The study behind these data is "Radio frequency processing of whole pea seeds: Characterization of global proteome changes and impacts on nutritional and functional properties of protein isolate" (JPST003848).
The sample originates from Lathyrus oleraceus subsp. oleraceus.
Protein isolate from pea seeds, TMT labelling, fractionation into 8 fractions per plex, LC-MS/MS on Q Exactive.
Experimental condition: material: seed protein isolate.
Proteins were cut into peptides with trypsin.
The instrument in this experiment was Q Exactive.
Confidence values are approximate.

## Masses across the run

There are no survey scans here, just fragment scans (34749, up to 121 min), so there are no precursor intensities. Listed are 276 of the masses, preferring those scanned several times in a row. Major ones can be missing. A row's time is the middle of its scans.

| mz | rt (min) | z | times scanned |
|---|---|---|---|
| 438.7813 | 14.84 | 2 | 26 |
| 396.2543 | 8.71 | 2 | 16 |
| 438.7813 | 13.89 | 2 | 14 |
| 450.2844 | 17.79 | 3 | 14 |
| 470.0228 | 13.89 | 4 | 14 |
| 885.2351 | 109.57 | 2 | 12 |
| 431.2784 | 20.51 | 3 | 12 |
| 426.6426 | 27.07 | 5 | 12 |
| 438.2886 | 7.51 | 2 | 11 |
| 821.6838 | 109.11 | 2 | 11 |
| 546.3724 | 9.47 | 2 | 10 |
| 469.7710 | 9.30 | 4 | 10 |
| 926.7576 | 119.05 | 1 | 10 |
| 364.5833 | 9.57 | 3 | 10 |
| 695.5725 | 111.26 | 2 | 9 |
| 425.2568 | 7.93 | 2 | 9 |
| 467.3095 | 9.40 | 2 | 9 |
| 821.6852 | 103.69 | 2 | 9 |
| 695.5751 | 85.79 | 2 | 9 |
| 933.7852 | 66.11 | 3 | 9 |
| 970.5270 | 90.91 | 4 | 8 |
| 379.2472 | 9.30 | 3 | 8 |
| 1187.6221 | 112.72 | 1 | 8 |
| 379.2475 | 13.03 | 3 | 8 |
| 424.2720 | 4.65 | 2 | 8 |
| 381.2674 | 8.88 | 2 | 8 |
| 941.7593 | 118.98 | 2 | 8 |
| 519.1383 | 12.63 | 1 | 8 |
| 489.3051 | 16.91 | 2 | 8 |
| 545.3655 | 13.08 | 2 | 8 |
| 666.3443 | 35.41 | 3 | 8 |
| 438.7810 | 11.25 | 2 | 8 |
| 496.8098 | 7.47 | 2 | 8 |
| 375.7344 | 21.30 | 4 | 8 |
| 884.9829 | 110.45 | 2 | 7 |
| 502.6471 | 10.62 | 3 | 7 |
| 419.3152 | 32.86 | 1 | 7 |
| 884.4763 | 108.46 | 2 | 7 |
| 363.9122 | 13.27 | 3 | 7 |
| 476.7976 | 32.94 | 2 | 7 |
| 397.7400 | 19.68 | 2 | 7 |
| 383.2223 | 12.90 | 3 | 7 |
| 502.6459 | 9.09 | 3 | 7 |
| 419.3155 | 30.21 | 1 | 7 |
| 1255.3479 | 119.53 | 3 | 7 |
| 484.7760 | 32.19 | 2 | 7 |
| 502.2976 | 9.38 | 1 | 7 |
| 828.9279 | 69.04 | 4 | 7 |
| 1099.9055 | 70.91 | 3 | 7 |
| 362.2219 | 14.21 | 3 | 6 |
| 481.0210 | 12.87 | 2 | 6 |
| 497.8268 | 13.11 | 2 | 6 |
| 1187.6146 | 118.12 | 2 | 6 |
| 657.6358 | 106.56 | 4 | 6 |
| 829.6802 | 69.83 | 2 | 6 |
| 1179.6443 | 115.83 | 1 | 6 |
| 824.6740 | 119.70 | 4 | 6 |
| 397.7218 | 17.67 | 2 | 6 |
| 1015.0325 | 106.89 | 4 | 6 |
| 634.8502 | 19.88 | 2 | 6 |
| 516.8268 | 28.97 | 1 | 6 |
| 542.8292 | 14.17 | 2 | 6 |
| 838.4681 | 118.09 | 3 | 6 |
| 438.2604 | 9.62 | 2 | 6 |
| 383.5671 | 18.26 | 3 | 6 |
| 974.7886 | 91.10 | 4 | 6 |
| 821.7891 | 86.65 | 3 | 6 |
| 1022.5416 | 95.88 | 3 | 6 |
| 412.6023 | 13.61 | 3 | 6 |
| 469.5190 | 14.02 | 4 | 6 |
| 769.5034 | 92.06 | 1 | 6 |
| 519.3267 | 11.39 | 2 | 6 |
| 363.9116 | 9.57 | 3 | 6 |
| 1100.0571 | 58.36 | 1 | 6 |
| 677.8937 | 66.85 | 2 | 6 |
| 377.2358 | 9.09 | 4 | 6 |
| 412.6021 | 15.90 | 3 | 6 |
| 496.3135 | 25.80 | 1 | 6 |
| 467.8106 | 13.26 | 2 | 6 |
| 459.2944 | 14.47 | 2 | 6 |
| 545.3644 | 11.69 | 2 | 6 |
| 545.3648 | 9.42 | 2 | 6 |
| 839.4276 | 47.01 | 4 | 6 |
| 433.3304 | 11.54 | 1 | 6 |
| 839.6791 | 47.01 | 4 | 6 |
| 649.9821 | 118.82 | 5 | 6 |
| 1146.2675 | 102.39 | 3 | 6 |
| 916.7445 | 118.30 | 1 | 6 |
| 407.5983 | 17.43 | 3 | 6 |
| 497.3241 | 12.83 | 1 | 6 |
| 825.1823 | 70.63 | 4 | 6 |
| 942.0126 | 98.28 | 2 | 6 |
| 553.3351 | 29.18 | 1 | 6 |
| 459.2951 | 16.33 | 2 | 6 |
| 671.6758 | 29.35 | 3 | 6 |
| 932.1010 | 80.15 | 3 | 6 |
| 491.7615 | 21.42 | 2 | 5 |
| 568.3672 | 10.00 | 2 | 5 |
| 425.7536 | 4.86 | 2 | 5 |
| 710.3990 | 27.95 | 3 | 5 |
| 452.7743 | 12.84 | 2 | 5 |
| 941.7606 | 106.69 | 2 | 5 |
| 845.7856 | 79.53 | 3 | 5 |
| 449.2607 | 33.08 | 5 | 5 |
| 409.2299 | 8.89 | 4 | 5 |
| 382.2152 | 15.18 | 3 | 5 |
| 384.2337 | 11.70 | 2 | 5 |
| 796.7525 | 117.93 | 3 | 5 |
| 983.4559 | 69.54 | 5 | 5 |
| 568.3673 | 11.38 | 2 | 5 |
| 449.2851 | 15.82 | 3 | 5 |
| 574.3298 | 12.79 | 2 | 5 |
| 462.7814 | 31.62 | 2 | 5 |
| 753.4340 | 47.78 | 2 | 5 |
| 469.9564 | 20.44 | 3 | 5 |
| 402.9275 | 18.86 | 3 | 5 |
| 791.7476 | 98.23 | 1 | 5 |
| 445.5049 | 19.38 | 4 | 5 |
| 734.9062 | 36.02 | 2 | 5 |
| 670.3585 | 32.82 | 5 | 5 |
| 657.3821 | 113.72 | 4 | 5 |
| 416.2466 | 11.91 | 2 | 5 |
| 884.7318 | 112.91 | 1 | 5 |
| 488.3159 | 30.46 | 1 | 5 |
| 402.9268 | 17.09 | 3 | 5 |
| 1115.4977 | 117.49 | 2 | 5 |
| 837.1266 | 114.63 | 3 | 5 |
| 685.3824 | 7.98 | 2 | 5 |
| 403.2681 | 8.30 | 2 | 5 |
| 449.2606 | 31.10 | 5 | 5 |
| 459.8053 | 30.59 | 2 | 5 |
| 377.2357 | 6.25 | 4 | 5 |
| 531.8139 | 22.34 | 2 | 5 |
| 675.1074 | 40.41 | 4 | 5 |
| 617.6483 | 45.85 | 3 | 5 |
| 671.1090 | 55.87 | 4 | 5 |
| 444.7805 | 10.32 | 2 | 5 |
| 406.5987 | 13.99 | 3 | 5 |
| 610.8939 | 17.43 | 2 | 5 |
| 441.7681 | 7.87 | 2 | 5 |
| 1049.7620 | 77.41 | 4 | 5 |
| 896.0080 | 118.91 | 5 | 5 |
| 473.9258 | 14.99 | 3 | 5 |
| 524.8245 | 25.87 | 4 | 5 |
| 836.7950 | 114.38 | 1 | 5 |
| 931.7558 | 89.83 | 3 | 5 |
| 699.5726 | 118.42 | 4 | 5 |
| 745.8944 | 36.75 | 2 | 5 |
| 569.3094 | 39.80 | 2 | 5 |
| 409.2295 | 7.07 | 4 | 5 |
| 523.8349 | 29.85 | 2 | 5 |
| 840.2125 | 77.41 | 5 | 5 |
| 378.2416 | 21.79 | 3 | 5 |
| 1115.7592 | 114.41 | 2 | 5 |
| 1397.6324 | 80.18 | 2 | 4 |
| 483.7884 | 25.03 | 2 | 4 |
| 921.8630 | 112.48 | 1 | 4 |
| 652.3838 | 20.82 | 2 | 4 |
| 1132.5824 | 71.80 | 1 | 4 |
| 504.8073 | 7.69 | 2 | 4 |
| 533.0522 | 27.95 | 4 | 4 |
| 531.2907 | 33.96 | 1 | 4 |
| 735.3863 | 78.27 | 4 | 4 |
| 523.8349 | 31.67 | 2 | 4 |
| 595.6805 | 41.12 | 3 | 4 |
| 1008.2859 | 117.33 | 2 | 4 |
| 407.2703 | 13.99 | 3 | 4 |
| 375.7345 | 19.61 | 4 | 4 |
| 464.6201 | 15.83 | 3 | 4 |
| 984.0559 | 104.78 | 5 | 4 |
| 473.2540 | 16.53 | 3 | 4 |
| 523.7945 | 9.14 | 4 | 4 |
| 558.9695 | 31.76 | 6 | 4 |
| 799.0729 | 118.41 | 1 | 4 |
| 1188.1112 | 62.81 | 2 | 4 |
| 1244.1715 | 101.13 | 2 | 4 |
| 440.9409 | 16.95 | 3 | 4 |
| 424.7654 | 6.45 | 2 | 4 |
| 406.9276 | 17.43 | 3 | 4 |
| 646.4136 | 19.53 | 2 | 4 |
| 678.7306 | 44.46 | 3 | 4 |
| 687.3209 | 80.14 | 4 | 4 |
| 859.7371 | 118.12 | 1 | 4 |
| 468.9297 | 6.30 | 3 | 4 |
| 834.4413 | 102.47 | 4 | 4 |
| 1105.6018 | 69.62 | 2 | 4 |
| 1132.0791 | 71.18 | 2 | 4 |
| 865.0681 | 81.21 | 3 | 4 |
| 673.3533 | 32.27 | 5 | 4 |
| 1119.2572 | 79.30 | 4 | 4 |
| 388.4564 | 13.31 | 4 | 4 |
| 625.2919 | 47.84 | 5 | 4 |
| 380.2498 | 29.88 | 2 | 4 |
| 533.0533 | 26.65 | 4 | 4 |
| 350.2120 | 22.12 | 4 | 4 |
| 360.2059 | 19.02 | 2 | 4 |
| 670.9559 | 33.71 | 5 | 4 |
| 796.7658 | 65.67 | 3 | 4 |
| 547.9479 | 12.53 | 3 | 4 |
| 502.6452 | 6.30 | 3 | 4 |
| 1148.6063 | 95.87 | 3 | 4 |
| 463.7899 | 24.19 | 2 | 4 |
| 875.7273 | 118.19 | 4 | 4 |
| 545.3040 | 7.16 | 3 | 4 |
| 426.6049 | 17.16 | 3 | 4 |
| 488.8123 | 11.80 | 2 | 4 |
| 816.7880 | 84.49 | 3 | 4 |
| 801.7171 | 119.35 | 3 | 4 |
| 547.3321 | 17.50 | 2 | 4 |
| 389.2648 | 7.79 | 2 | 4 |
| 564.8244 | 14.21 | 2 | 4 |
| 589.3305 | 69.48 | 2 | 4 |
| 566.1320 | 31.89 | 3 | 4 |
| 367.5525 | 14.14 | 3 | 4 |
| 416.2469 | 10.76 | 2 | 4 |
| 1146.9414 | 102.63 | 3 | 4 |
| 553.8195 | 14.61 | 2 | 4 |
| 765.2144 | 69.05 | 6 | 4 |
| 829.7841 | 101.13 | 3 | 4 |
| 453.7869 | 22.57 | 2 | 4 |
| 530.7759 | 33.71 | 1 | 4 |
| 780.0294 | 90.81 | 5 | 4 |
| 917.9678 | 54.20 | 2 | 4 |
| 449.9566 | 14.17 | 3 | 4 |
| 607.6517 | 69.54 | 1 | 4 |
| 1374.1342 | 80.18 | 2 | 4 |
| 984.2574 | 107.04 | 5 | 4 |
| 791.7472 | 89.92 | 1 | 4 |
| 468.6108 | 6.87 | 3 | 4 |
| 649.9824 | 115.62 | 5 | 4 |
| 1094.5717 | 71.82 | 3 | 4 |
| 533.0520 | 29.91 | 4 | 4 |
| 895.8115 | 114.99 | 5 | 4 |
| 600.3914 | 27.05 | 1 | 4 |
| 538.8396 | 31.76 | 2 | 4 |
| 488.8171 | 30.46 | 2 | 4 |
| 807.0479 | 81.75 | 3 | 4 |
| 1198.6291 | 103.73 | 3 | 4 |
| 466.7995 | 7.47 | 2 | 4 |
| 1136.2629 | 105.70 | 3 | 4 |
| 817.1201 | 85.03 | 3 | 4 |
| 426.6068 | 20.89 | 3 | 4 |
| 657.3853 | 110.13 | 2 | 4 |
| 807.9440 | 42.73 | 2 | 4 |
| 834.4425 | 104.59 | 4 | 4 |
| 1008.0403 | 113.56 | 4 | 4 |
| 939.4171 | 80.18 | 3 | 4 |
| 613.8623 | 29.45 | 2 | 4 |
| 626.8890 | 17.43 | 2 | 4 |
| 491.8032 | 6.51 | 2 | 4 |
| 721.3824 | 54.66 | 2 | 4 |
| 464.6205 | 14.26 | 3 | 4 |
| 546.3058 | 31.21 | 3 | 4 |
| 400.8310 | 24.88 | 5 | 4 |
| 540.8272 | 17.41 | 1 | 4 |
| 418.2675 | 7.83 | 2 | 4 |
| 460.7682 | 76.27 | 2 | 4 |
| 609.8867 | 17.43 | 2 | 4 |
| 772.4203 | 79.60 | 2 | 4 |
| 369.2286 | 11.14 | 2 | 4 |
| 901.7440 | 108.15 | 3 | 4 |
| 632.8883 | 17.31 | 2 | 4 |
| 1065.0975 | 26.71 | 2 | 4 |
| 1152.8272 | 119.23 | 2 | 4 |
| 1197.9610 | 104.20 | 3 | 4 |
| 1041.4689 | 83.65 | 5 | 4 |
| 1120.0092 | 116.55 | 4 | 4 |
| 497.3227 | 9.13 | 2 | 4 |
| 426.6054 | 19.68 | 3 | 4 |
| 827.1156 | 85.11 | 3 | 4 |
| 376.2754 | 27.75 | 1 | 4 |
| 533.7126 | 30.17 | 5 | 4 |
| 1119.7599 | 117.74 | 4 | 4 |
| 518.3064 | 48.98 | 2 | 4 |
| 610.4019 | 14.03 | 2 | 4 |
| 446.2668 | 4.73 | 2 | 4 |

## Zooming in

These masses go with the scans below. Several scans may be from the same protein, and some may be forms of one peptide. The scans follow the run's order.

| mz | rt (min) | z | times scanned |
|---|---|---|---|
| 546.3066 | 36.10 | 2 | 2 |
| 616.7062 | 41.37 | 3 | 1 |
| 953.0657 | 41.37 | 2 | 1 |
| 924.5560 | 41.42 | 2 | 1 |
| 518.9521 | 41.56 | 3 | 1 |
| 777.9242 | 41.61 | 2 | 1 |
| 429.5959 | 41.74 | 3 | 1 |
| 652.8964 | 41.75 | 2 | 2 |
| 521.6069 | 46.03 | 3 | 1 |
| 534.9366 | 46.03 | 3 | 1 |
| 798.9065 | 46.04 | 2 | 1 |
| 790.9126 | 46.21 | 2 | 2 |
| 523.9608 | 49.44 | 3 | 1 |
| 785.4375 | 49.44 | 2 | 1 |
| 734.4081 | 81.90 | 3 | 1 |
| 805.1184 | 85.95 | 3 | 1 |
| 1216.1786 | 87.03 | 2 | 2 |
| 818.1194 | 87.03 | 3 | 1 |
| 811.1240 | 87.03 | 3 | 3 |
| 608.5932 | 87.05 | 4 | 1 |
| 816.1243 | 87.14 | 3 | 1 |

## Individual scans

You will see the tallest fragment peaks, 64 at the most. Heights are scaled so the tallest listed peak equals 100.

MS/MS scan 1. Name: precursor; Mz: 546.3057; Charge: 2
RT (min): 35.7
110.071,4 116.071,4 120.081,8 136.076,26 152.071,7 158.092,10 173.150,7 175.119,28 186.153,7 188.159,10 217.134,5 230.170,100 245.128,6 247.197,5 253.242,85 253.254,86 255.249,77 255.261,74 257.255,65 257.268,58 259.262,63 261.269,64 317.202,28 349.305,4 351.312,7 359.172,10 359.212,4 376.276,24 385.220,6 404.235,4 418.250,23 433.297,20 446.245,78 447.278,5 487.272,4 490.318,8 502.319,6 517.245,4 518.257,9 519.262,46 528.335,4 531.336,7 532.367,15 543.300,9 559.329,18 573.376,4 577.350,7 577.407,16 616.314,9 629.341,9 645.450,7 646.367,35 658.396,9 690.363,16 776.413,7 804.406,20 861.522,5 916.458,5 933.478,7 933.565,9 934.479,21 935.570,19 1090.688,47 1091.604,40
Leading candidate: [+229.1629]-SEPFNLR [0.99]
From: Vicilin (P13918)
Identified fragments: cleaved tag at 230.170, b2 at 446.245, precursor at 1091.604, y5 at 646.367, y1 at 175.119, b1 at 317.202, a2 at 418.250, b5 at 804.406, b4 at 690.363, y1-NH3 at 158.092, y5-NH3 at 629.341, b3 at 543.300, immonium F at 120.081, a5 at 776.413, y3-NH3 at 385.220

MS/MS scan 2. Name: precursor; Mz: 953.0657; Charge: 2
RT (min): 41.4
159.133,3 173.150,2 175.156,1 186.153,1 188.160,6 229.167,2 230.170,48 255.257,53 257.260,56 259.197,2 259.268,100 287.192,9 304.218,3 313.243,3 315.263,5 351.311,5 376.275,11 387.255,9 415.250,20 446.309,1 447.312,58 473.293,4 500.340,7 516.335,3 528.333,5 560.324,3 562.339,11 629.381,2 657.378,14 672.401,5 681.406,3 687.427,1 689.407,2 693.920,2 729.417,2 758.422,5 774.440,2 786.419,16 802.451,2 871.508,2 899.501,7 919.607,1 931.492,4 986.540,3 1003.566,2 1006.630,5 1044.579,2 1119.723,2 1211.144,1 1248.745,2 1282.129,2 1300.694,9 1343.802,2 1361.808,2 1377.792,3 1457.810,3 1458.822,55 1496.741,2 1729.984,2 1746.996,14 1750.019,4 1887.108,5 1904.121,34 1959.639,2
Leading candidate: [+229.1629]-GQIEELSK[+229.1629]N[+0.9840]AK[+229.1629] [0.99]
From: Vicilin (P13918)
Identified fragments: y2 at 447.312, b9 at 1458.822, cleaved tag at 230.170, b2 at 415.250, b5 at 786.419, b4 at 657.378, y3 at 562.339, y1 at 376.275, a2 at 387.255, b1 at 287.192, a3 at 500.340, b6 at 899.501, a5 at 758.422, b3 at 528.333, y5 at 1006.630, b8^2 at 672.401, internal-SK[+229.1629]N[+0.9840] at 560.324, y8 at 1377.792, b7 at 986.540, b8 at 1343.802, a4 at 629.381, a1 at 259.197, a6 at 871.508, y7 at 1248.745, y8^2 at 689.407, y6 at 1119.723, internal-ELSK[+229.1629] at 687.427

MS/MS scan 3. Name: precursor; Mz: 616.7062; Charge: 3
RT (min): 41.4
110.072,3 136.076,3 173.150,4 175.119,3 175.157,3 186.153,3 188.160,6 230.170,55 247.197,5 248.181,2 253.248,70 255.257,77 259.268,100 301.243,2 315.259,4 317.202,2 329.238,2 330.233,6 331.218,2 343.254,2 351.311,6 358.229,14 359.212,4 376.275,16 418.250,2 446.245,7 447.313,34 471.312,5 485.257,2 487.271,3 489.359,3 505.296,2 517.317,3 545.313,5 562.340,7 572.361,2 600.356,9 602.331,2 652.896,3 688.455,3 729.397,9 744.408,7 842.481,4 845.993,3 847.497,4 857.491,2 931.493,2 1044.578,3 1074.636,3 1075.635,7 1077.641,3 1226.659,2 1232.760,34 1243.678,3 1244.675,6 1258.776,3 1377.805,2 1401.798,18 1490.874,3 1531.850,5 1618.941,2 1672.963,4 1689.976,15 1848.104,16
Leading candidate: [+229.1629]-QLEELSK[+229.1629]N[+0.9840]AK[+229.1629] [0.50]; alternatively [+229.1629]-QIEELSK[+229.1629]N[+0.9840]AK[+229.1629] [0.50]
Leucine and isoleucine cannot be told apart here.
From: Vicilin (P13918)
Identified fragments, taking the likeliest candidate: cleaved tag at 230.170, y2 at 447.313, b8 at 1401.798, y1 at 376.275, precursor at 1848.104, b1 at 358.229, b4 at 729.397, b3 at 600.356, y3 at 562.340, a1 at 330.233, b2 at 471.312, y3-NH3 at 545.313, b5 at 842.481, y9 at 1490.874, y8 at 1377.805, internal-LEEL at 485.257, a3 at 572.361

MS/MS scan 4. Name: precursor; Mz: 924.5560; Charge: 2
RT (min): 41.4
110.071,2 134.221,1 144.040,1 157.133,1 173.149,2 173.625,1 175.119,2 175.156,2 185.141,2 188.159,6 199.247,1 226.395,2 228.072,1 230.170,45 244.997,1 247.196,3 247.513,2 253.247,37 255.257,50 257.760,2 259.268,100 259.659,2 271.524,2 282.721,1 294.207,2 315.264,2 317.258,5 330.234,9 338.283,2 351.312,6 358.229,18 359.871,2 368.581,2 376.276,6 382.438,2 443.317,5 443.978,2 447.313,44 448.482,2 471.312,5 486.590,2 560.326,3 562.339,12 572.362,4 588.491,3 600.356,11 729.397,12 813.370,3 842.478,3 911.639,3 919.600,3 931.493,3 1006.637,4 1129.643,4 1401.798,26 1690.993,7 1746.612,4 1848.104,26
Leading candidate: [+229.1629]-QLEELSK[+229.1629]N[+0.9840]AK[+229.1629] [0.50]; alternatively [+229.1629]-QIEELSK[+229.1629]N[+0.9840]AK[+229.1629] [0.50]
Leucine and isoleucine cannot be told apart here.
From: Vicilin (P13918)
Identified fragments, taking the likeliest candidate: cleaved tag at 230.170, y2 at 447.313, b8 at 1401.798, precursor at 1848.104, b1 at 358.229, y3 at 562.339, b4 at 729.397, b3 at 600.356, a1 at 330.234, y1 at 376.276, b2 at 471.312, a2 at 443.317, y5 at 1006.637, a3 at 572.362, internal-SK[+229.1629]N[+0.9840] at 560.326, y4 at 919.600, b5 at 842.478

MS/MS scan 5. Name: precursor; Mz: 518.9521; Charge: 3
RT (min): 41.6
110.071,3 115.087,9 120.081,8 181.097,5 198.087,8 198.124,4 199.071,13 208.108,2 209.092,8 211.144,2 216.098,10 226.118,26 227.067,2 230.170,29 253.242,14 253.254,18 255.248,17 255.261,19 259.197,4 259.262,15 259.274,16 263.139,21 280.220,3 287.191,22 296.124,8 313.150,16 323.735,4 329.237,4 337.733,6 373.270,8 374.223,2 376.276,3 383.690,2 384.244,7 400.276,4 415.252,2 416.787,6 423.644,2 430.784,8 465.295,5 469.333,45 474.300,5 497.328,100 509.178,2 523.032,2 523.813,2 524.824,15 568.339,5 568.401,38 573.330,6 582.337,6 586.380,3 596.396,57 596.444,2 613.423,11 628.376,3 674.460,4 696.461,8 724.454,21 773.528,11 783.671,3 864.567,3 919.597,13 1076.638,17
Leading candidate: [+229.1629]-K[+229.1629]SVSSESEPF [0.85]
From: Vicilin (P13918)
Identified fragments: cleaved tag at 230.170, y2 at 263.139, b6 at 1076.638, b3 at 773.528, immonium F at 120.081, b4^2 at 430.784, b7-H2O^2 at 573.330, b7^2 at 582.337, b2^2 at 337.733, b5-H2O^2 at 465.295, b5^2 at 474.300, b2 at 674.460

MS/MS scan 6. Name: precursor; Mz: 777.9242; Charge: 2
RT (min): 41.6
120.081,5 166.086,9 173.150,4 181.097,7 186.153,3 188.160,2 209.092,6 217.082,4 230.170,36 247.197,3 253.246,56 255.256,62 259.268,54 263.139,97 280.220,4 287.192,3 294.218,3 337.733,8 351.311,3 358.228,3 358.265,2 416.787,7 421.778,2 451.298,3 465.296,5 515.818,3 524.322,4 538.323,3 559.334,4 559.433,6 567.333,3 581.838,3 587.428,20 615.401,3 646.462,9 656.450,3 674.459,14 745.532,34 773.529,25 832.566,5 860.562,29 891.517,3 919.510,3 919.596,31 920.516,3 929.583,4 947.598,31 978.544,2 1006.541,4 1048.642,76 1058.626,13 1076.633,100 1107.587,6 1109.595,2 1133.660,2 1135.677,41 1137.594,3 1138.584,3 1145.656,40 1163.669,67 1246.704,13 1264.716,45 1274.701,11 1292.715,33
Same neutral mass as scan 5, in a different charge state and at about the same time. Recurring here: scan 5's b2, b3, b6 and y2.
Leading candidate: [+229.1629]-K[+229.1629]SVSSESEPF [0.99]
From: Vicilin (P13918)
Identified fragments: b6 at 1076.633, y2 at 263.139, a6 at 1048.642, b7 at 1163.669, a8 at 1264.716, a7 at 1135.677, b7-H2O at 1145.656, cleaved tag at 230.170, a3 at 745.532, b8 at 1292.715, a5 at 919.596, b5 at 947.598, b4 at 860.562, b3 at 773.529, b1 at 587.428, b2 at 674.459, b6-H2O at 1058.626, b8-H2O at 1274.701, a2 at 646.462, y1 at 166.086, a1 at 559.433, b5-H2O^2 at 465.296, a4 at 832.566, immonium F at 120.081, b5-H2O at 929.583, internal-SE at 217.082, b2-H2O at 656.450

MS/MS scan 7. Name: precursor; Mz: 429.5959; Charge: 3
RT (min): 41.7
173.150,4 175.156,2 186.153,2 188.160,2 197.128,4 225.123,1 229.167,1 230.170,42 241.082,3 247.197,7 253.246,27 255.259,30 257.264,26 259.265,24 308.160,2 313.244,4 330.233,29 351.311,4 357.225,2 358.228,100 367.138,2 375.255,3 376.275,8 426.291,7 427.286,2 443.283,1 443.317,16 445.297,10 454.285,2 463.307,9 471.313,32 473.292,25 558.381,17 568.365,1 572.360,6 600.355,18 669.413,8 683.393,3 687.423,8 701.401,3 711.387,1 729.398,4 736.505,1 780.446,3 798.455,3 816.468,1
Leading candidate: [+229.1629]-QLEELS[-18.0106]K[+229.1629] [0.45]; alternatively [+229.1629]-QIEELS[-18.0106]K[+229.1629] [0.45]
Leucine and isoleucine cannot be told apart here.
From: Vicilin (P13918)
Identified fragments, taking the likeliest candidate: b1 at 358.228, cleaved tag at 230.170, b2 at 471.313, a1 at 330.233, b3 at 600.355, y3 at 558.381, a2 at 443.317, y2 at 445.297, y1 at 376.275, y4 at 687.423, y4-H2O at 669.413, a3 at 572.360, b4 at 729.398, y5-H2O at 798.455, a4 at 701.401, b2-NH3 at 454.285, y2-H2O at 427.286, y5 at 816.468, b4-H2O at 711.387

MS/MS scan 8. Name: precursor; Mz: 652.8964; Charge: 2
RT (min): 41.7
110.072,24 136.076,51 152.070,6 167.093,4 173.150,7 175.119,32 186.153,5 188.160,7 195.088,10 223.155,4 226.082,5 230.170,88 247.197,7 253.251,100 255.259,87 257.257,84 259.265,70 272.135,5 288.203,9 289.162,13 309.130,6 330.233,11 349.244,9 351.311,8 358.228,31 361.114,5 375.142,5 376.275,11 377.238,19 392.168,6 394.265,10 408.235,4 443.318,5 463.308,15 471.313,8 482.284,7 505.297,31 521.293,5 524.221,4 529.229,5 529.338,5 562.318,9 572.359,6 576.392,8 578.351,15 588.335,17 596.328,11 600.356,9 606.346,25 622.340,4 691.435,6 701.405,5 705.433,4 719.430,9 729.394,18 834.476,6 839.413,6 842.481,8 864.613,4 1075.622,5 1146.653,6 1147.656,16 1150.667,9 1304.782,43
Leading candidate: [+229.1629]-QLEELSK[+229.1629] [0.45]; alternatively [+229.1629]-QIEELSK[+229.1629] [0.45]
Leucine and isoleucine cannot be told apart here.
From: Vicilin (P13918)
Identified fragments, taking the likeliest candidate: cleaved tag at 230.170, precursor at 1304.782, b1 at 358.228, b4 at 729.394, y2 at 463.308, a1 at 330.233, y1 at 376.275, b3 at 600.356, b2 at 471.313, y3 at 576.392, b5 at 842.481, a3 at 572.359, y5 at 834.476, a4 at 701.405, a2 at 443.318, y4 at 705.433

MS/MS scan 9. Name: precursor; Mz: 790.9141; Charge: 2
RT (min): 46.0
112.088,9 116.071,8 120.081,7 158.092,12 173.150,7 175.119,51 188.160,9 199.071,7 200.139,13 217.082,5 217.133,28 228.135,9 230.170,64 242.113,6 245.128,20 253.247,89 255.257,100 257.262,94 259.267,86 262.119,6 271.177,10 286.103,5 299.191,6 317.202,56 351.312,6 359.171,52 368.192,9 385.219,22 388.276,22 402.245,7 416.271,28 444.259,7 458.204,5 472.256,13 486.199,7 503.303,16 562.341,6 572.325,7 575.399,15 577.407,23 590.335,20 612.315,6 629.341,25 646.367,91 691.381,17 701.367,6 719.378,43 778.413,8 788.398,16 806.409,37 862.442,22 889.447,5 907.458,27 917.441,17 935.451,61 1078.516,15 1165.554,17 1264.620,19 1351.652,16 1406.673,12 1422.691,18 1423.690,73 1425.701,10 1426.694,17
Relative to scan 1, the neutral mass is about 489.22 Da heavier. Shared peaks include scan 1's b1, y1 and y5. Shifted by that mass: scan 1's b2 to 935.451 (b7 here).
Leading candidate: [+229.1629]-SVSSESEPFNLR [0.99]
From: Vicilin (P13918)
Identified fragments: y5 at 646.367, cleaved tag at 230.170, b7 at 935.451, b1 at 317.202, internal-PFN at 359.171, y1 at 175.119, b5 at 719.378, b6 at 806.409, b2 at 416.271, internal-PF-CO at 217.133, a7 at 907.458, y5-NH3 at 629.341, a2 at 388.276, y7 at 862.442, y3-NH3 at 385.219, internal-PF at 245.128, b4 at 590.335, y11 at 1264.620, a5 at 691.381, b7-H2O at 917.441, y10 at 1165.554, b3 at 503.303, b6-H2O at 788.398, y9 at 1078.516, internal-PFNL at 472.256, internal-NL-CO at 200.139, y1-NH3 at 158.092, y2-NH3 at 271.177, internal-NL at 228.135, immonium R-NH3 at 112.088, a6 at 778.413, b4-H2O at 572.325, immonium F at 120.081, internal-SE-H2O at 199.071, y3 at 402.245, a4 at 562.341, internal-FN at 262.119, b5-H2O at 701.367, internal-SE at 217.082

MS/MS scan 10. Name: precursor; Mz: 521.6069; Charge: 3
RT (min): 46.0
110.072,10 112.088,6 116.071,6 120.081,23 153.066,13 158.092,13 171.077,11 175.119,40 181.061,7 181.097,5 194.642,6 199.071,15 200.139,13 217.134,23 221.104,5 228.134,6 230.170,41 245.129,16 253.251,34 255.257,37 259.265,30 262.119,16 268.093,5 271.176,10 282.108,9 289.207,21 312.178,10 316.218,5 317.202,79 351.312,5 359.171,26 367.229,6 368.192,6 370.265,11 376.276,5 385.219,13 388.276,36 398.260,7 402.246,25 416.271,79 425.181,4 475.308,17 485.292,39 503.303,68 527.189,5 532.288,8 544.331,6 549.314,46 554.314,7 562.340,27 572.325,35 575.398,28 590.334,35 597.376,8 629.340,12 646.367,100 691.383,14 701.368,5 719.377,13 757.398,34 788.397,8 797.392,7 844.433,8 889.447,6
Compared with scan 9, the neutral mass is about 18.01 Da lighter. Shared peaks include scan 9's b1, b2, b3, b4, b5, y1, y3 and y5. Shifted by that mass: scan 9's y7 to 844.433.
Leading candidate: [+229.1629]-SVSSESE[-18.0106]PFNLR [0.50]; alternatively [+229.1629]-SVSSES[-18.0106]EPFNLR [0.40]
Too few site-determining ions to place the modification firmly.
From: Vicilin (P13918)
Identified fragments, taking the likeliest candidate: y5 at 646.367, b2 at 416.271, b1 at 317.202, b3 at 503.303, y4 at 549.314, cleaved tag at 230.170, y1 at 175.119, b3-H2O at 485.292, a2 at 388.276, b4-H2O at 572.325, b4 at 590.334, y6 at 757.398, a4 at 562.340, internal-PFN at 359.171, y3 at 402.246, immonium F at 120.081, internal-PF-CO at 217.134, a1 at 289.207, a3 at 475.308, internal-PF at 245.129, internal-FN at 262.119, internal-SE[-18.0106] at 199.071, a5 at 691.383, y3-NH3 at 385.219, y1-NH3 at 158.092, b5 at 719.377, internal-NL-CO at 200.139, y5-NH3 at 629.340, internal-SE[-18.0106]-CO at 171.077, y2-NH3 at 271.176, y4-NH3 at 532.288, b6-H2O at 788.397, y7 at 844.433, b2-H2O at 398.260, internal-SE[-18.0106]-H2O at 181.061, immonium R-NH3 at 112.088, internal-NL at 228.134, b5-H2O at 701.368

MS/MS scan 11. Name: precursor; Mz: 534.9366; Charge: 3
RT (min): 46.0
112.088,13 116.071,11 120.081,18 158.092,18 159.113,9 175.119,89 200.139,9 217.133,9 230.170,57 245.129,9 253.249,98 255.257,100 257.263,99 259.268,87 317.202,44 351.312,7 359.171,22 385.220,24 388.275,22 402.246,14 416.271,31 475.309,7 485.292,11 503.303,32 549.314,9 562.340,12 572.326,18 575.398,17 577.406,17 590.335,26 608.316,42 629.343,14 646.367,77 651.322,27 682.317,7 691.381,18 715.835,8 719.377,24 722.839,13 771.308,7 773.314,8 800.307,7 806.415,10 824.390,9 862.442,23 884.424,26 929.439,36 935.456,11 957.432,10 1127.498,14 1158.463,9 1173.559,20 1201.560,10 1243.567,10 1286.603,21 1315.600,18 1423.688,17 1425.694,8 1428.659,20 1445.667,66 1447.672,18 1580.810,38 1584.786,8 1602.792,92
Against scan 9, the neutral mass is about 21.97 Da heavier. Recurring here: scan 9's b2, b3, b4, b5, b6, y1, y3 and y5. Moved by the same mass: scan 9's b7 to 957.432, y7 to 884.424, y11 to 1286.603.
Leading candidate: [+229.1629]-SVSSESEPFNLR with a sodium ion in place of a proton (+21.982 Da) (unlocalised) [0.90]
From: Vicilin (P13918)
Identified fragments: precursor at 1602.792, y1 at 175.119, y5 at 646.367, cleaved tag at 230.170, b1 at 317.202, a7 at 929.439, b3 at 503.303, b2 at 416.271, b4 at 590.335, y7 at 884.424, b5 at 719.377, y3-NH3 at 385.220, internal-PFN at 359.171, a2 at 388.275, y11 at 1286.603, a9 at 1173.559, b10 at 1315.600, y1-NH3 at 158.092, a5 at 691.381, immonium F at 120.081, b4-H2O at 572.326, y5-NH3 at 629.343, y3 at 402.246, immonium R-NH3 at 112.088, a4 at 562.340, b3-H2O at 485.292, b7 at 957.432, b9 at 1201.560, b6 at 806.415, y4 at 549.314, a3 at 475.309

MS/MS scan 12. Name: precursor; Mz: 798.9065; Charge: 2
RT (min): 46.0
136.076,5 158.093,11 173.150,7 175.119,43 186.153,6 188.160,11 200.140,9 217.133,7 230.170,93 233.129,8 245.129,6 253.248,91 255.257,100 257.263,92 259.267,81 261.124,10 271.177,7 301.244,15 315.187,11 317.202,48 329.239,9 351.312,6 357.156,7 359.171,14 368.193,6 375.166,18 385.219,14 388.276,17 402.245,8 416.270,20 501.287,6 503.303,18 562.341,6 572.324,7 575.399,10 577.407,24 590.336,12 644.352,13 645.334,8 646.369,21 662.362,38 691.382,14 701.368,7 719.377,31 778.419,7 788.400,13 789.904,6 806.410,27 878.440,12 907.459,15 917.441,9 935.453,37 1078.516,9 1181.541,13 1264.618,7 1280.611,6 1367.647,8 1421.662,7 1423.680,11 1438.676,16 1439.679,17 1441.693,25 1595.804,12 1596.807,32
Against scan 9, this peptide measures about 15.98 Da heavier. Shared peaks include that scan's b2, b3, b4, b5, b6, b7, y1 and y3. Moved by the same mass: scan 9's y5 to 662.362, y7 to 878.440, y10 to 1181.541, y11 to 1280.611.
Leading candidate: [+229.1629]-SVSSESEP[+15.9949]FNLR [0.75]
From: Vicilin (P13918), if the peptide is right
Identified fragments: cleaved tag at 230.170, b1 at 317.202, y1 at 175.119, y5 at 662.362, b7 at 935.453, precursor at 1596.807, b5 at 719.377, b6 at 806.410, b2 at 416.270, internal-P[+15.9949]FN at 375.166, b3 at 503.303, a2 at 388.276, a7 at 907.459, a5 at 691.382, y3-NH3 at 385.219, y10 at 1181.541, b6-H2O at 788.400, y7 at 878.440, b4 at 590.336, y1-NH3 at 158.093, b7-H2O at 917.441, y5-NH3 at 645.334, y3 at 402.245, y2-NH3 at 271.177, a6 at 778.419, b4-H2O at 572.324, b5-H2O at 701.368, a4 at 562.341, y11 at 1280.611, precursor-H2O^2 at 789.904

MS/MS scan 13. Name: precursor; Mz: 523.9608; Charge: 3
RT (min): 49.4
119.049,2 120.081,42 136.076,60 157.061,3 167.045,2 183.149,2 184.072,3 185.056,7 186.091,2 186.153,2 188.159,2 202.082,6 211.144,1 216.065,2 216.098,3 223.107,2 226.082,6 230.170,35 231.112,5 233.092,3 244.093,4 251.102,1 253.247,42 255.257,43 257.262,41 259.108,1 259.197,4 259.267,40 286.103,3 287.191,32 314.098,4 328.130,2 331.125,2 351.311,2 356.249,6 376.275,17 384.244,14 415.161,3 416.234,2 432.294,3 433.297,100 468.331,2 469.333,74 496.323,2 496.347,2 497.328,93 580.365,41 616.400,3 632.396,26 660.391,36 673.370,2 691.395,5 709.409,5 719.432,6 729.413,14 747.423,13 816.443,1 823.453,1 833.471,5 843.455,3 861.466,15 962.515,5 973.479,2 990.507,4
Leading candidate: [+229.1629]-GPIYSNEFGK[+229.1629] [0.99]
From: Vicilin (P13918)
Identified fragments: y2 at 433.297, b3 at 497.328, a3 at 469.333, immonium Y at 136.076, immonium F at 120.081, y3 at 580.365, b4 at 660.391, cleaved tag at 230.170, b1 at 287.191, a4 at 632.396, y1 at 376.275, b6 at 861.466, b5-H2O at 729.413, b2 at 384.244, b5 at 747.423, internal-SN at 202.082, a2 at 356.249, a5 at 719.432, internal-NE-H2O at 226.082, a6 at 833.471, y4-H2O at 691.395, y4 at 709.409, a7 at 962.515, b7 at 990.507, a1 at 259.197, internal-NE at 244.093, internal-YS-H2O at 233.092, b6-H2O at 843.455, internal-NE-CO at 216.098, internal-SN-H2O at 184.072, internal-PI-CO at 183.149, internal-YS-CO at 223.107, b7-NH3 at 973.479, internal-SNE at 331.125, internal-YS at 251.102, internal-PI at 211.144, y5 at 823.453

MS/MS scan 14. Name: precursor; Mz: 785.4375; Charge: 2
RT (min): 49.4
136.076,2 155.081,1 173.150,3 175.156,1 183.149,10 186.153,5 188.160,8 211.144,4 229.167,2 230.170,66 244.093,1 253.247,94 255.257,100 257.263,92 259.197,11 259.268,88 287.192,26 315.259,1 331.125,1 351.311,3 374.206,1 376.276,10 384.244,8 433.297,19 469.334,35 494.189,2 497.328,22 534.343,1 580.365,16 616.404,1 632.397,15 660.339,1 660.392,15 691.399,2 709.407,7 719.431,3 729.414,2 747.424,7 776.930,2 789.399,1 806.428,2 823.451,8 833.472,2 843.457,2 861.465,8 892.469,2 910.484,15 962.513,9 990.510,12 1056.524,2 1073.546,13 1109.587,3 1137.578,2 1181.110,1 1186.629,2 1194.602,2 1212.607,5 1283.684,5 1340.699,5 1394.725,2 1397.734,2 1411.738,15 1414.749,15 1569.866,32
The same neutral mass as scan 13, in a different charge state and at about the same time. Shared peaks include that scan's b5, b6, b7, y1, y2, y3, y4 and y5.
Leading candidate: [+229.1629]-GPIYSNEFGK[+229.1629] [0.99]
From: Vicilin (P13918)
Identified fragments: cleaved tag at 230.170, a3 at 469.334, precursor at 1569.866, b1 at 287.192, b3 at 497.328, y2 at 433.297, y3 at 580.365, a4 at 632.397, b4 at 660.392, y6 at 910.484, y7 at 1073.546, b7 at 990.510, a1 at 259.197, y1 at 376.276, a7 at 962.513, y5 at 823.451, b6 at 861.465, b2 at 384.244, y4 at 709.407, b5 at 747.424, y9 at 1283.684, a5 at 719.431, a8 at 1109.587, immonium Y at 136.076, b8 at 1137.578, y5-NH3 at 806.428, y6-H2O at 892.469, y7-NH3 at 1056.524, b9 at 1194.602, a6 at 833.472, y8 at 1186.629, y4-H2O at 691.399, internal-YSNE at 494.189, b5-H2O at 729.414, precursor-NH3^2 at 776.930, b6-H2O at 843.457, internal-PIY at 374.206, internal-SNE at 331.125

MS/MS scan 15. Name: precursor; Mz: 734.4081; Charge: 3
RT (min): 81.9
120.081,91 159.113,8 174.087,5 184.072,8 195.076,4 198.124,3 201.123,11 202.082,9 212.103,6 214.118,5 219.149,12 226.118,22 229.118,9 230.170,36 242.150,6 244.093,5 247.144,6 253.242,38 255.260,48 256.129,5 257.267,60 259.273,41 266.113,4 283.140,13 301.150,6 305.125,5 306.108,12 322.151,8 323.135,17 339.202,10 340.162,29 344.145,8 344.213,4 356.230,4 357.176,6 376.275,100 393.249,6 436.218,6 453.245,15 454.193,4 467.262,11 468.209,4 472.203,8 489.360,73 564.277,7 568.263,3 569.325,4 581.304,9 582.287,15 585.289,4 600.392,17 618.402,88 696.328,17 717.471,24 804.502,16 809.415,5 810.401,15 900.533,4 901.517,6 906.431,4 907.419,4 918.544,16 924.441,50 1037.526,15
Leading candidate: NPQLQDLDIFVNSVEIK[+229.1629] [0.99]
From: Vicilin (P13918)
Identified fragments: y1 at 376.275, immonium F at 120.081, y3 at 618.402, y2 at 489.360, b8 at 924.441, cleaved tag at 230.170, b3 at 340.162, y4 at 717.471, internal-PQ at 226.118, b3-NH3 at 323.135, b6 at 696.328, y3-H2O at 600.392, y5 at 804.502, y6 at 918.544, b9 at 1037.526, b4 at 453.245, internal-PQLQD at 582.287, internal-VNS-H2O at 283.140, internal-FV-CO at 219.149, internal-DL-CO at 201.123, internal-PQLQ at 467.262, internal-PQL at 339.202, b5 at 581.304, internal-DL at 229.118, internal-NS at 202.082, internal-QDLD at 472.203, internal-DLD at 344.145, b3-H2O at 322.151, internal-NS-H2O at 184.072, b5-NH3 at 564.277, internal-LQD at 357.176, b2 at 212.103, y6-NH3 at 901.517, internal-FV at 247.144, b4-NH3 at 436.218, internal-VNS at 301.150, internal-QL at 242.150, b7 at 809.415, internal-QD at 244.093, internal-NS-CO at 174.087, internal-VN at 214.118, b8-NH3 at 907.419, b2-NH3 at 195.076, b8-H2O at 906.431, y6-H2O at 900.533, internal-PQ-CO at 198.124

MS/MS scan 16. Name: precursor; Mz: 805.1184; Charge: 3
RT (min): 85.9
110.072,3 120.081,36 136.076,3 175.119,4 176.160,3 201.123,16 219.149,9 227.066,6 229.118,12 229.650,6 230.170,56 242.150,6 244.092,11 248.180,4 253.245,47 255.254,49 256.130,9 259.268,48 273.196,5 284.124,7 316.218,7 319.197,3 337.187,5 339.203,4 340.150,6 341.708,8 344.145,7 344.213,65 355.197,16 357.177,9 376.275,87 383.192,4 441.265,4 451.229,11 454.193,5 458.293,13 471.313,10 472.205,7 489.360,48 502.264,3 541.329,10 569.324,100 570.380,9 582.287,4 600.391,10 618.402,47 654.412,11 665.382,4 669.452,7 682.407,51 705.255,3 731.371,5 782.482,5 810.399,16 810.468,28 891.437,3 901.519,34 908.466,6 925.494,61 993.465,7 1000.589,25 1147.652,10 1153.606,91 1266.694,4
Compared with scan 15, this peptide measures about 212.13 Da heavier. The peaks in common include that scan's y1, y2 and y3.
Leading candidate: [+229.1629]-NPQLQDLDIFVN[-17.0265]SVEIK[+229.1629] [0.70]
From: Vicilin (P13918), if the peptide is right
Identified fragments: b3 at 569.324, b8 at 1153.606, y1 at 376.275, b1 at 344.213, b6 at 925.494, cleaved tag at 230.170, b4 at 682.407, y2 at 489.360, y3 at 618.402, immonium F at 120.081, y6 at 901.519, b5 at 810.468, y7 at 1000.589, internal-DL-CO at 201.123, internal-DL at 229.118, a4 at 654.412, internal-QD at 244.092, a3 at 541.329, y3-H2O at 600.391, y8 at 1147.652, internal-LQD at 357.177, a1 at 316.218, internal-QDLD at 472.205, internal-VN[-17.0265]S at 284.124, internal-DLD at 344.145, b6-NH3 at 908.466, internal-QL at 242.150, b4-NH3 at 665.382, internal-PQL at 339.203, b9 at 1266.694, internal-VN[-17.0265]SV at 383.192, internal-PQLQD at 582.287, b2 at 441.265

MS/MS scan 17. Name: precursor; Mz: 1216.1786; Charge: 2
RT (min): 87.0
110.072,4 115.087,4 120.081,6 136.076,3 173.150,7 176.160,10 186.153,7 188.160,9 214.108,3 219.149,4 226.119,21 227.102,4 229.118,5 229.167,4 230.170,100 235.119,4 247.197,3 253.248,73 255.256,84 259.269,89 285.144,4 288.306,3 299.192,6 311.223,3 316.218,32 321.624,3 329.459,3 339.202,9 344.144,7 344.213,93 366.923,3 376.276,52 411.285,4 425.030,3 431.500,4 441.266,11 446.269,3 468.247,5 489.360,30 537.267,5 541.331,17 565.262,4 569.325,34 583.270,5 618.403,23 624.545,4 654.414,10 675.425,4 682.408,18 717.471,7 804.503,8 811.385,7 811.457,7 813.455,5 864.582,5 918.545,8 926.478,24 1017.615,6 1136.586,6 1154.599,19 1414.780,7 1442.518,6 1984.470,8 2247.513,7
Compared with scan 15, the neutral mass is about 230.14 Da heavier. Recurring here: that scan's y1, y2, y3, y4, y5 and y6. Shifted by that mass: that scan's b5 to 811.457, b6 to 926.478, b8 to 1154.599.
Leading candidate: [+229.1629]-NPQLQ[+0.9840]DLDIFVNSVEIK[+229.1629] [0.99]
From: Vicilin (P13918)
Identified fragments: cleaved tag at 230.170, b1 at 344.213, y1 at 376.276, b3 at 569.325, a1 at 316.218, y2 at 489.360, b6 at 926.478, y3 at 618.403, internal-PQ at 226.119, b8 at 1154.599, b4 at 682.408, a3 at 541.331, b2 at 441.266, a4 at 654.414, internal-PQL at 339.202, y5 at 804.503, y6 at 918.545, b5 at 811.457, y4 at 717.471, internal-DLD at 344.144, y7 at 1017.615, b8-H2O at 1136.586, immonium F at 120.081, internal-PQLQ[+0.9840]D at 583.270, internal-DL at 229.118, internal-PQLQ[+0.9840] at 468.247

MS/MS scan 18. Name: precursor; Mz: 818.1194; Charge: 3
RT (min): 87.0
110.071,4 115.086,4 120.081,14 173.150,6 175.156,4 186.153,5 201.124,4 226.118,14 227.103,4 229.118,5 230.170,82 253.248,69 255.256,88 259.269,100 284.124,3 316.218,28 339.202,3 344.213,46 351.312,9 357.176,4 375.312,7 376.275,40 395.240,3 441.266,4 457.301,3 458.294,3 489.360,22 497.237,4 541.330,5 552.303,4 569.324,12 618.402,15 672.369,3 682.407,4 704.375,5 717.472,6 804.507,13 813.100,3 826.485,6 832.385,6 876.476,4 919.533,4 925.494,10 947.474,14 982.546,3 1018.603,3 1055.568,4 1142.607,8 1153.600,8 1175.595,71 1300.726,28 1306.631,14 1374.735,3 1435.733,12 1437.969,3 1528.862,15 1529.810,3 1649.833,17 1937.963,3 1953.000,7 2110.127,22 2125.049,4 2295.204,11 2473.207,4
Compared with scan 15, the neutral mass is about 251.13 Da heavier. Recurring here: scan 15's y1, y2, y3, y4 and y5. Moved by the same mass: that scan's b6 to 947.474, b8 to 1175.595.
Leading candidate: [+229.1629]-NPQLQDLDIFVNSVEIK[+229.1629] plus a sodium ion in place of a proton (+21.982 Da), site not determined [0.90]
From: Vicilin (P13918)
Identified fragments: cleaved tag at 230.170, b8 at 1175.595, b1 at 344.213, y1 at 376.275, a1 at 316.218, y2 at 489.360, y3 at 618.402, b6 at 947.474, immonium F at 120.081, y5 at 804.507, b10 at 1435.733, b3 at 569.324, y4 at 717.472, a3 at 541.330, b4 at 682.407, b2 at 441.266, b3-NH3 at 552.303, internal-PQL at 339.202

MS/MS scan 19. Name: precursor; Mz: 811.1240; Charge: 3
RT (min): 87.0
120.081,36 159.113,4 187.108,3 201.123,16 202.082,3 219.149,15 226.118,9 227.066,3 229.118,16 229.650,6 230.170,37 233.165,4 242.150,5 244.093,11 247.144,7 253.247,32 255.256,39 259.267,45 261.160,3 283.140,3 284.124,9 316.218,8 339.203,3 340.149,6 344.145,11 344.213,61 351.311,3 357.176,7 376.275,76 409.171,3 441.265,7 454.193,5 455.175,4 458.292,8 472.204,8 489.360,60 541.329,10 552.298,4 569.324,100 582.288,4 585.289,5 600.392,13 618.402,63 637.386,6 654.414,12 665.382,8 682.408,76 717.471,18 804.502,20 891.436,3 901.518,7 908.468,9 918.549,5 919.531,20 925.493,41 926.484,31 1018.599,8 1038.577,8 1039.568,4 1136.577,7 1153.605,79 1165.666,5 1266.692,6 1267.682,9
Same neutral mass as scan 17, in a different charge state and at about the same time. A modification may sit on another residue here, which would move the fragments between the two sites. Recurring here: scan 17's b2, b3, b4, y1, y2, y3, y4 and y5.
Leading candidate: [+229.1629]-NPQLQDLDIFVN[+0.9840]SVEIK[+229.1629] [0.99]
From: Vicilin (P13918)
Identified fragments: b3 at 569.324, b8 at 1153.605, y1 at 376.275, b4 at 682.408, y3 at 618.402, b1 at 344.213, y2 at 489.360, b6 at 925.493, cleaved tag at 230.170, immonium F at 120.081, y6 at 919.531, y5 at 804.502, y4 at 717.471, internal-DL-CO at 201.123, internal-DL at 229.118, internal-FV-CO at 219.149, y3-H2O at 600.392, a4 at 654.414, internal-DLD at 344.145, internal-QD at 244.093, a3 at 541.329, internal-PQ at 226.118, b6-NH3 at 908.468, b7 at 1038.577, internal-QDLD at 472.204, a1 at 316.218, b4-NH3 at 665.382, y7 at 1018.599, y6-H2O at 901.518, b2 at 441.265, internal-LQD at 357.176, internal-FV at 247.144, b8-NH3 at 1136.577, b9 at 1266.692, internal-QL at 242.150, y8 at 1165.666, b3-NH3 at 552.298, internal-PQLQD at 582.288, internal-SV-CO at 159.113, internal-IF-CO at 233.165, internal-IF at 261.160, internal-PQL at 339.203, internal-SV at 187.108

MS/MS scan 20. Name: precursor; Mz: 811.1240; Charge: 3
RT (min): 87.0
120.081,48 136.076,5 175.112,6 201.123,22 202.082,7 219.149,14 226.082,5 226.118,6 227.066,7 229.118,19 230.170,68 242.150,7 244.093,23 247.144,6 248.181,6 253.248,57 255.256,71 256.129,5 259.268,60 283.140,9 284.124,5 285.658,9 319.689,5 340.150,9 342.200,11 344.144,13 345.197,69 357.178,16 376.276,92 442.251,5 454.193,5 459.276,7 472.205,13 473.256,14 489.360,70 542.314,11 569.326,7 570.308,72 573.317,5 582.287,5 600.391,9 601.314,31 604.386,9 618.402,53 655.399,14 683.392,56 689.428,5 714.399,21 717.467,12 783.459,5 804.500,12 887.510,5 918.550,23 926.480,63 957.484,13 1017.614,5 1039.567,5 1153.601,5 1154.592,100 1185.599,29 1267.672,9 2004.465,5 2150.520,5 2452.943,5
Same precursor as scan 19 and at about the same time. A modification may sit on another residue here, which would move the fragments between the two sites. The peaks in common include scan 19's y1, y2, y3, y4 and y5.
Leading candidate: [+229.1629]-N[+0.9840]PQLQDLDIFVNSVEIK[+229.1629] [0.99]
From: Vicilin (P13918)
Identified fragments: b8 at 1154.592, y1 at 376.276, b3 at 570.308, y2 at 489.360, b1 at 345.197, cleaved tag at 230.170, b6 at 926.480, b4 at 683.392, y3 at 618.402, immonium F at 120.081, internal-QD at 244.093, y6 at 918.550, internal-DL-CO at 201.123, internal-DL at 229.118, internal-LQD at 357.178, internal-FV-CO at 219.149, a4 at 655.399, internal-DLD at 344.144, internal-QDLD at 472.205, y4 at 717.467, y5 at 804.500, a3 at 542.314, internal-LDI at 342.200, b9 at 1267.672, y3-H2O at 600.391, internal-NS at 202.082, internal-QL at 242.150, internal-FV at 247.144, internal-PQ at 226.118, y7 at 1017.614, internal-PQLQD at 582.287, b7 at 1039.567, b2 at 442.251

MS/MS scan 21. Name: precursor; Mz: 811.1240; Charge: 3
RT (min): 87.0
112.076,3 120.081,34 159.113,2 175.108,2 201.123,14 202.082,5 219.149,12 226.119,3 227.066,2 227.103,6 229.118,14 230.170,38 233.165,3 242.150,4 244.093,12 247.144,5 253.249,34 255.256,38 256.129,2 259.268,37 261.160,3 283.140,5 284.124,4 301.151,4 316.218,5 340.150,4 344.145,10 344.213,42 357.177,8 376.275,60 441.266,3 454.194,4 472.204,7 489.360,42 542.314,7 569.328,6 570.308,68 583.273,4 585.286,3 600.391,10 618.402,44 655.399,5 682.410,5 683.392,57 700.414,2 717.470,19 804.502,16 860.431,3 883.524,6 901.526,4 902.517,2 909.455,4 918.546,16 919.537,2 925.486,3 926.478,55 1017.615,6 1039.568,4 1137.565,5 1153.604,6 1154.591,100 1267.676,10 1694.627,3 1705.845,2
Same precursor as scan 19 and at about the same time. A modification may sit on another residue here, which would move the fragments between the two sites. Shared peaks include that scan's b1, b2, y1, y2, y3, y4 and y5.
Leading candidate: [+229.1629]-NPQ[+0.9840]LQDLDIFVNSVEIK[+229.1629] [0.95]
From: Vicilin (P13918)
Identified fragments: b8 at 1154.591, b3 at 570.308, y1 at 376.275, b4 at 683.392, b6 at 926.478, y3 at 618.402, b1 at 344.213, y2 at 489.360, cleaved tag at 230.170, immonium F at 120.081, y4 at 717.470, y5 at 804.502, y6 at 918.546, internal-DL-CO at 201.123, internal-DL at 229.118, internal-QD at 244.093, internal-FV-CO at 219.149, b9 at 1267.676, y3-H2O at 600.391, internal-DLD at 344.145, internal-LQD at 357.177, internal-QDLD at 472.204, a3 at 542.314, internal-PQ[+0.9840] at 227.103, y7 at 1017.615, b8-NH3 at 1137.565, a4 at 655.399, a1 at 316.218, internal-FV at 247.144, internal-VNS-H2O at 283.140, internal-NS at 202.082, b7 at 1039.568, y6-NH3 at 901.526, internal-PQ[+0.9840]LQD at 583.273, internal-LQ at 242.150, internal-VNS at 301.151, b6-NH3 at 909.455, internal-IF at 261.160, b2 at 441.266, internal-IF-CO at 233.165

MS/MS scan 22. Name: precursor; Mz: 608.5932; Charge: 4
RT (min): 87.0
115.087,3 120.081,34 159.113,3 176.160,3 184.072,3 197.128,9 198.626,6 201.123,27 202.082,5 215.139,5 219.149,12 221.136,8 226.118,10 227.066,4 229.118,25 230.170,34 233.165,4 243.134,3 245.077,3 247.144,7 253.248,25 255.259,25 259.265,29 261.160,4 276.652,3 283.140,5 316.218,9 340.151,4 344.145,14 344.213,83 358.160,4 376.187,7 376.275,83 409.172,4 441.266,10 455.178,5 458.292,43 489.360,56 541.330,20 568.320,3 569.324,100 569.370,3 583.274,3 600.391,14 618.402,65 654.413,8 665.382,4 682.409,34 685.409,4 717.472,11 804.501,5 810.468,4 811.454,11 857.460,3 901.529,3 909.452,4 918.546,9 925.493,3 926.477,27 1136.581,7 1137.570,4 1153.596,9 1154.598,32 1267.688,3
Same neutral mass as scan 17, in a different charge state and at about the same time. Shared peaks include that scan's b6, b8, y1, y2, y3, y4, y5 and y6.
Leading candidate: [+229.1629]-NPQLQ[+0.9840]DLDIFVNSVEIK[+229.1629] [0.95]
From: Vicilin (P13918)
Identified fragments: b3 at 569.324, b1 at 344.213, y1 at 376.275, y3 at 618.402, y2 at 489.360, b4 at 682.409, cleaved tag at 230.170, immonium F at 120.081, b8 at 1154.598, internal-DL-CO at 201.123, b6 at 926.477, internal-DL at 229.118, a3 at 541.330, y3-H2O at 600.391, internal-DLD at 344.145, internal-FV-CO at 219.149, b5 at 811.454, y4 at 717.472, internal-PQ at 226.118, b2 at 441.266, a1 at 316.218, y6 at 918.546, a4 at 654.413, internal-DIF at 376.187, b8-H2O at 1136.581, internal-FV at 247.144, y5 at 804.501, internal-LQ[+0.9840]-CO at 215.139, internal-NS at 202.082, internal-LQ[+0.9840]D at 358.160, b4-NH3 at 665.382, internal-IF-CO at 233.165, internal-IF at 261.160, b6-NH3 at 909.452, b8-NH3 at 1137.570, internal-Q[+0.9840]D at 245.077, internal-PQLQ[+0.9840]D at 583.274, internal-NS-H2O at 184.072, internal-LQ[+0.9840] at 243.134

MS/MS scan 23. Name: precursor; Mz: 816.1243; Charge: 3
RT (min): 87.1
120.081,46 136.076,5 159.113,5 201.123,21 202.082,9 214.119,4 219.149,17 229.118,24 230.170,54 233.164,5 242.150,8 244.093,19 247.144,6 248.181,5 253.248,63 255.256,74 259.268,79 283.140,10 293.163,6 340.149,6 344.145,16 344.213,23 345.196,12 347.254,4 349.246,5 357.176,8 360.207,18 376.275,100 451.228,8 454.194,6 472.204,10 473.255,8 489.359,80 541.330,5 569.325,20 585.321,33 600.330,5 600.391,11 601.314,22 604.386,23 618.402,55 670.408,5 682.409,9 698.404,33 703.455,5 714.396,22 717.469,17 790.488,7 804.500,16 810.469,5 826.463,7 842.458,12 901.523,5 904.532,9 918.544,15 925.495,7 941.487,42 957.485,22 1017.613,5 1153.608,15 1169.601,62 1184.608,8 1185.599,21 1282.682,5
Against scan 15, this peptide measures about 245.15 Da heavier. Recurring here: scan 15's y1, y2, y3, y4, y5 and y6. Shifted by that mass: that scan's b3 to 585.321, b4 to 698.404, b5 to 826.463, b6 to 941.487, b8 to 1169.601.
Leading candidate: [+229.1629]-NP[+15.9949]QLQDLDIFVNSVEIK[+229.1629] [0.70]
From: Vicilin (P13918), if the peptide is right
Identified fragments: y1 at 376.275, y2 at 489.359, b8 at 1169.601, y3 at 618.402, cleaved tag at 230.170, immonium F at 120.081, b6 at 941.487, b3 at 585.321, b4 at 698.404, internal-DL at 229.118, b1 at 344.213, internal-DL-CO at 201.123, internal-QD at 244.093, internal-FV-CO at 219.149, y4 at 717.469, internal-DLD at 344.145, y5 at 804.500, y6 at 918.544, y3-H2O at 600.391, internal-QDLD at 472.204, internal-NS at 202.082, internal-LQD at 357.176, internal-QL at 242.150, b5 at 826.463, internal-FV at 247.144, y6-NH3 at 901.523, y7 at 1017.613, a4 at 670.408, b9 at 1282.682, internal-VN at 214.119

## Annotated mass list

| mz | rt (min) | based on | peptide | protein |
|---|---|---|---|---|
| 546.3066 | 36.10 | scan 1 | [+229.1629]-SEPFNLR | Vicilin (P13918) |
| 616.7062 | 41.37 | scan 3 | [+229.1629]-QLEELSK[+229.1629]N[+0.9840]AK[+229.1629] (I or L uncertain) | Vicilin (P13918) |
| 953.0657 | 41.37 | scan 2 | [+229.1629]-GQIEELSK[+229.1629]N[+0.9840]AK[+229.1629] | Vicilin (P13918) |
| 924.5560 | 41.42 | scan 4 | [+229.1629]-QLEELSK[+229.1629]N[+0.9840]AK[+229.1629] (I or L uncertain) | Vicilin (P13918) |
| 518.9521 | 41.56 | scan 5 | [+229.1629]-K[+229.1629]SVSSESEPF | Vicilin (P13918) |
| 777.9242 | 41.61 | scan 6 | [+229.1629]-K[+229.1629]SVSSESEPF | Vicilin (P13918) |
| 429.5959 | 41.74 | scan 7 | [+229.1629]-QLEELS[-18.0106]K[+229.1629] (I or L uncertain) | Vicilin (P13918) |
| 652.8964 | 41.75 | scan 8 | [+229.1629]-QLEELSK[+229.1629] (I or L uncertain) | Vicilin (P13918) |
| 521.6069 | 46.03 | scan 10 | [+229.1629]-SVSSESE[-18.0106]PFNLR (site uncertain) | Vicilin (P13918) |
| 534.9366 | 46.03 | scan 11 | [+229.1629]-SVSSESEPFNLR and a sodium ion in place of a proton (+21.982 Da), position not fixed by the fragments | Vicilin (P13918) |
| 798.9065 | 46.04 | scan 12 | [+229.1629]-SVSSESEP[+15.9949]FNLR (uncertain) | Vicilin (P13918), if the peptide is right |
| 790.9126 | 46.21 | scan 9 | [+229.1629]-SVSSESEPFNLR | Vicilin (P13918) |
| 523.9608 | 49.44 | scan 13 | [+229.1629]-GPIYSNEFGK[+229.1629] | Vicilin (P13918) |
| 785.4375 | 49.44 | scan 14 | [+229.1629]-GPIYSNEFGK[+229.1629] | Vicilin (P13918) |
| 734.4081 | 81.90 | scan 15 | NPQLQDLDIFVNSVEIK[+229.1629] | Vicilin (P13918) |
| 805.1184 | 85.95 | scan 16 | [+229.1629]-NPQLQDLDIFVN[-17.0265]SVEIK[+229.1629] (uncertain) | Vicilin (P13918), if the peptide is right |
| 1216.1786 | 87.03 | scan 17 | [+229.1629]-NPQLQ[+0.9840]DLDIFVNSVEIK[+229.1629] | Vicilin (P13918) |
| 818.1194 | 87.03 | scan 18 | [+229.1629]-NPQLQDLDIFVNSVEIK[+229.1629], carrying a sodium ion in place of a proton (+21.982 Da) at an undetermined site | Vicilin (P13918) |
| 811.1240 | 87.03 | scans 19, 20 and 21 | [+229.1629]-N[+0.9840]PQLQDLDIFVNSVEIK[+229.1629] | Vicilin (P13918) |
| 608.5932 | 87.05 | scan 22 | [+229.1629]-NPQLQ[+0.9840]DLDIFVNSVEIK[+229.1629] | Vicilin (P13918) |
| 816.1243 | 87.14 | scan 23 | [+229.1629]-NP[+15.9949]QLQDLDIFVNSVEIK[+229.1629] (uncertain) | Vicilin (P13918), if the peptide is right |

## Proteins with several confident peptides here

- Scans 1, 2, 3, 4, 5, 6, 7, 8, 9, 10, 11, 13, 14, 15, 17, 18, 19, 20, 21 and 22: 8 peptides of Vicilin (P13918). These scans cover residues 230-240, 245-257, 260-269 and 278-294 of its 459 residues. Scans 12, 16 and 23 may belong here too.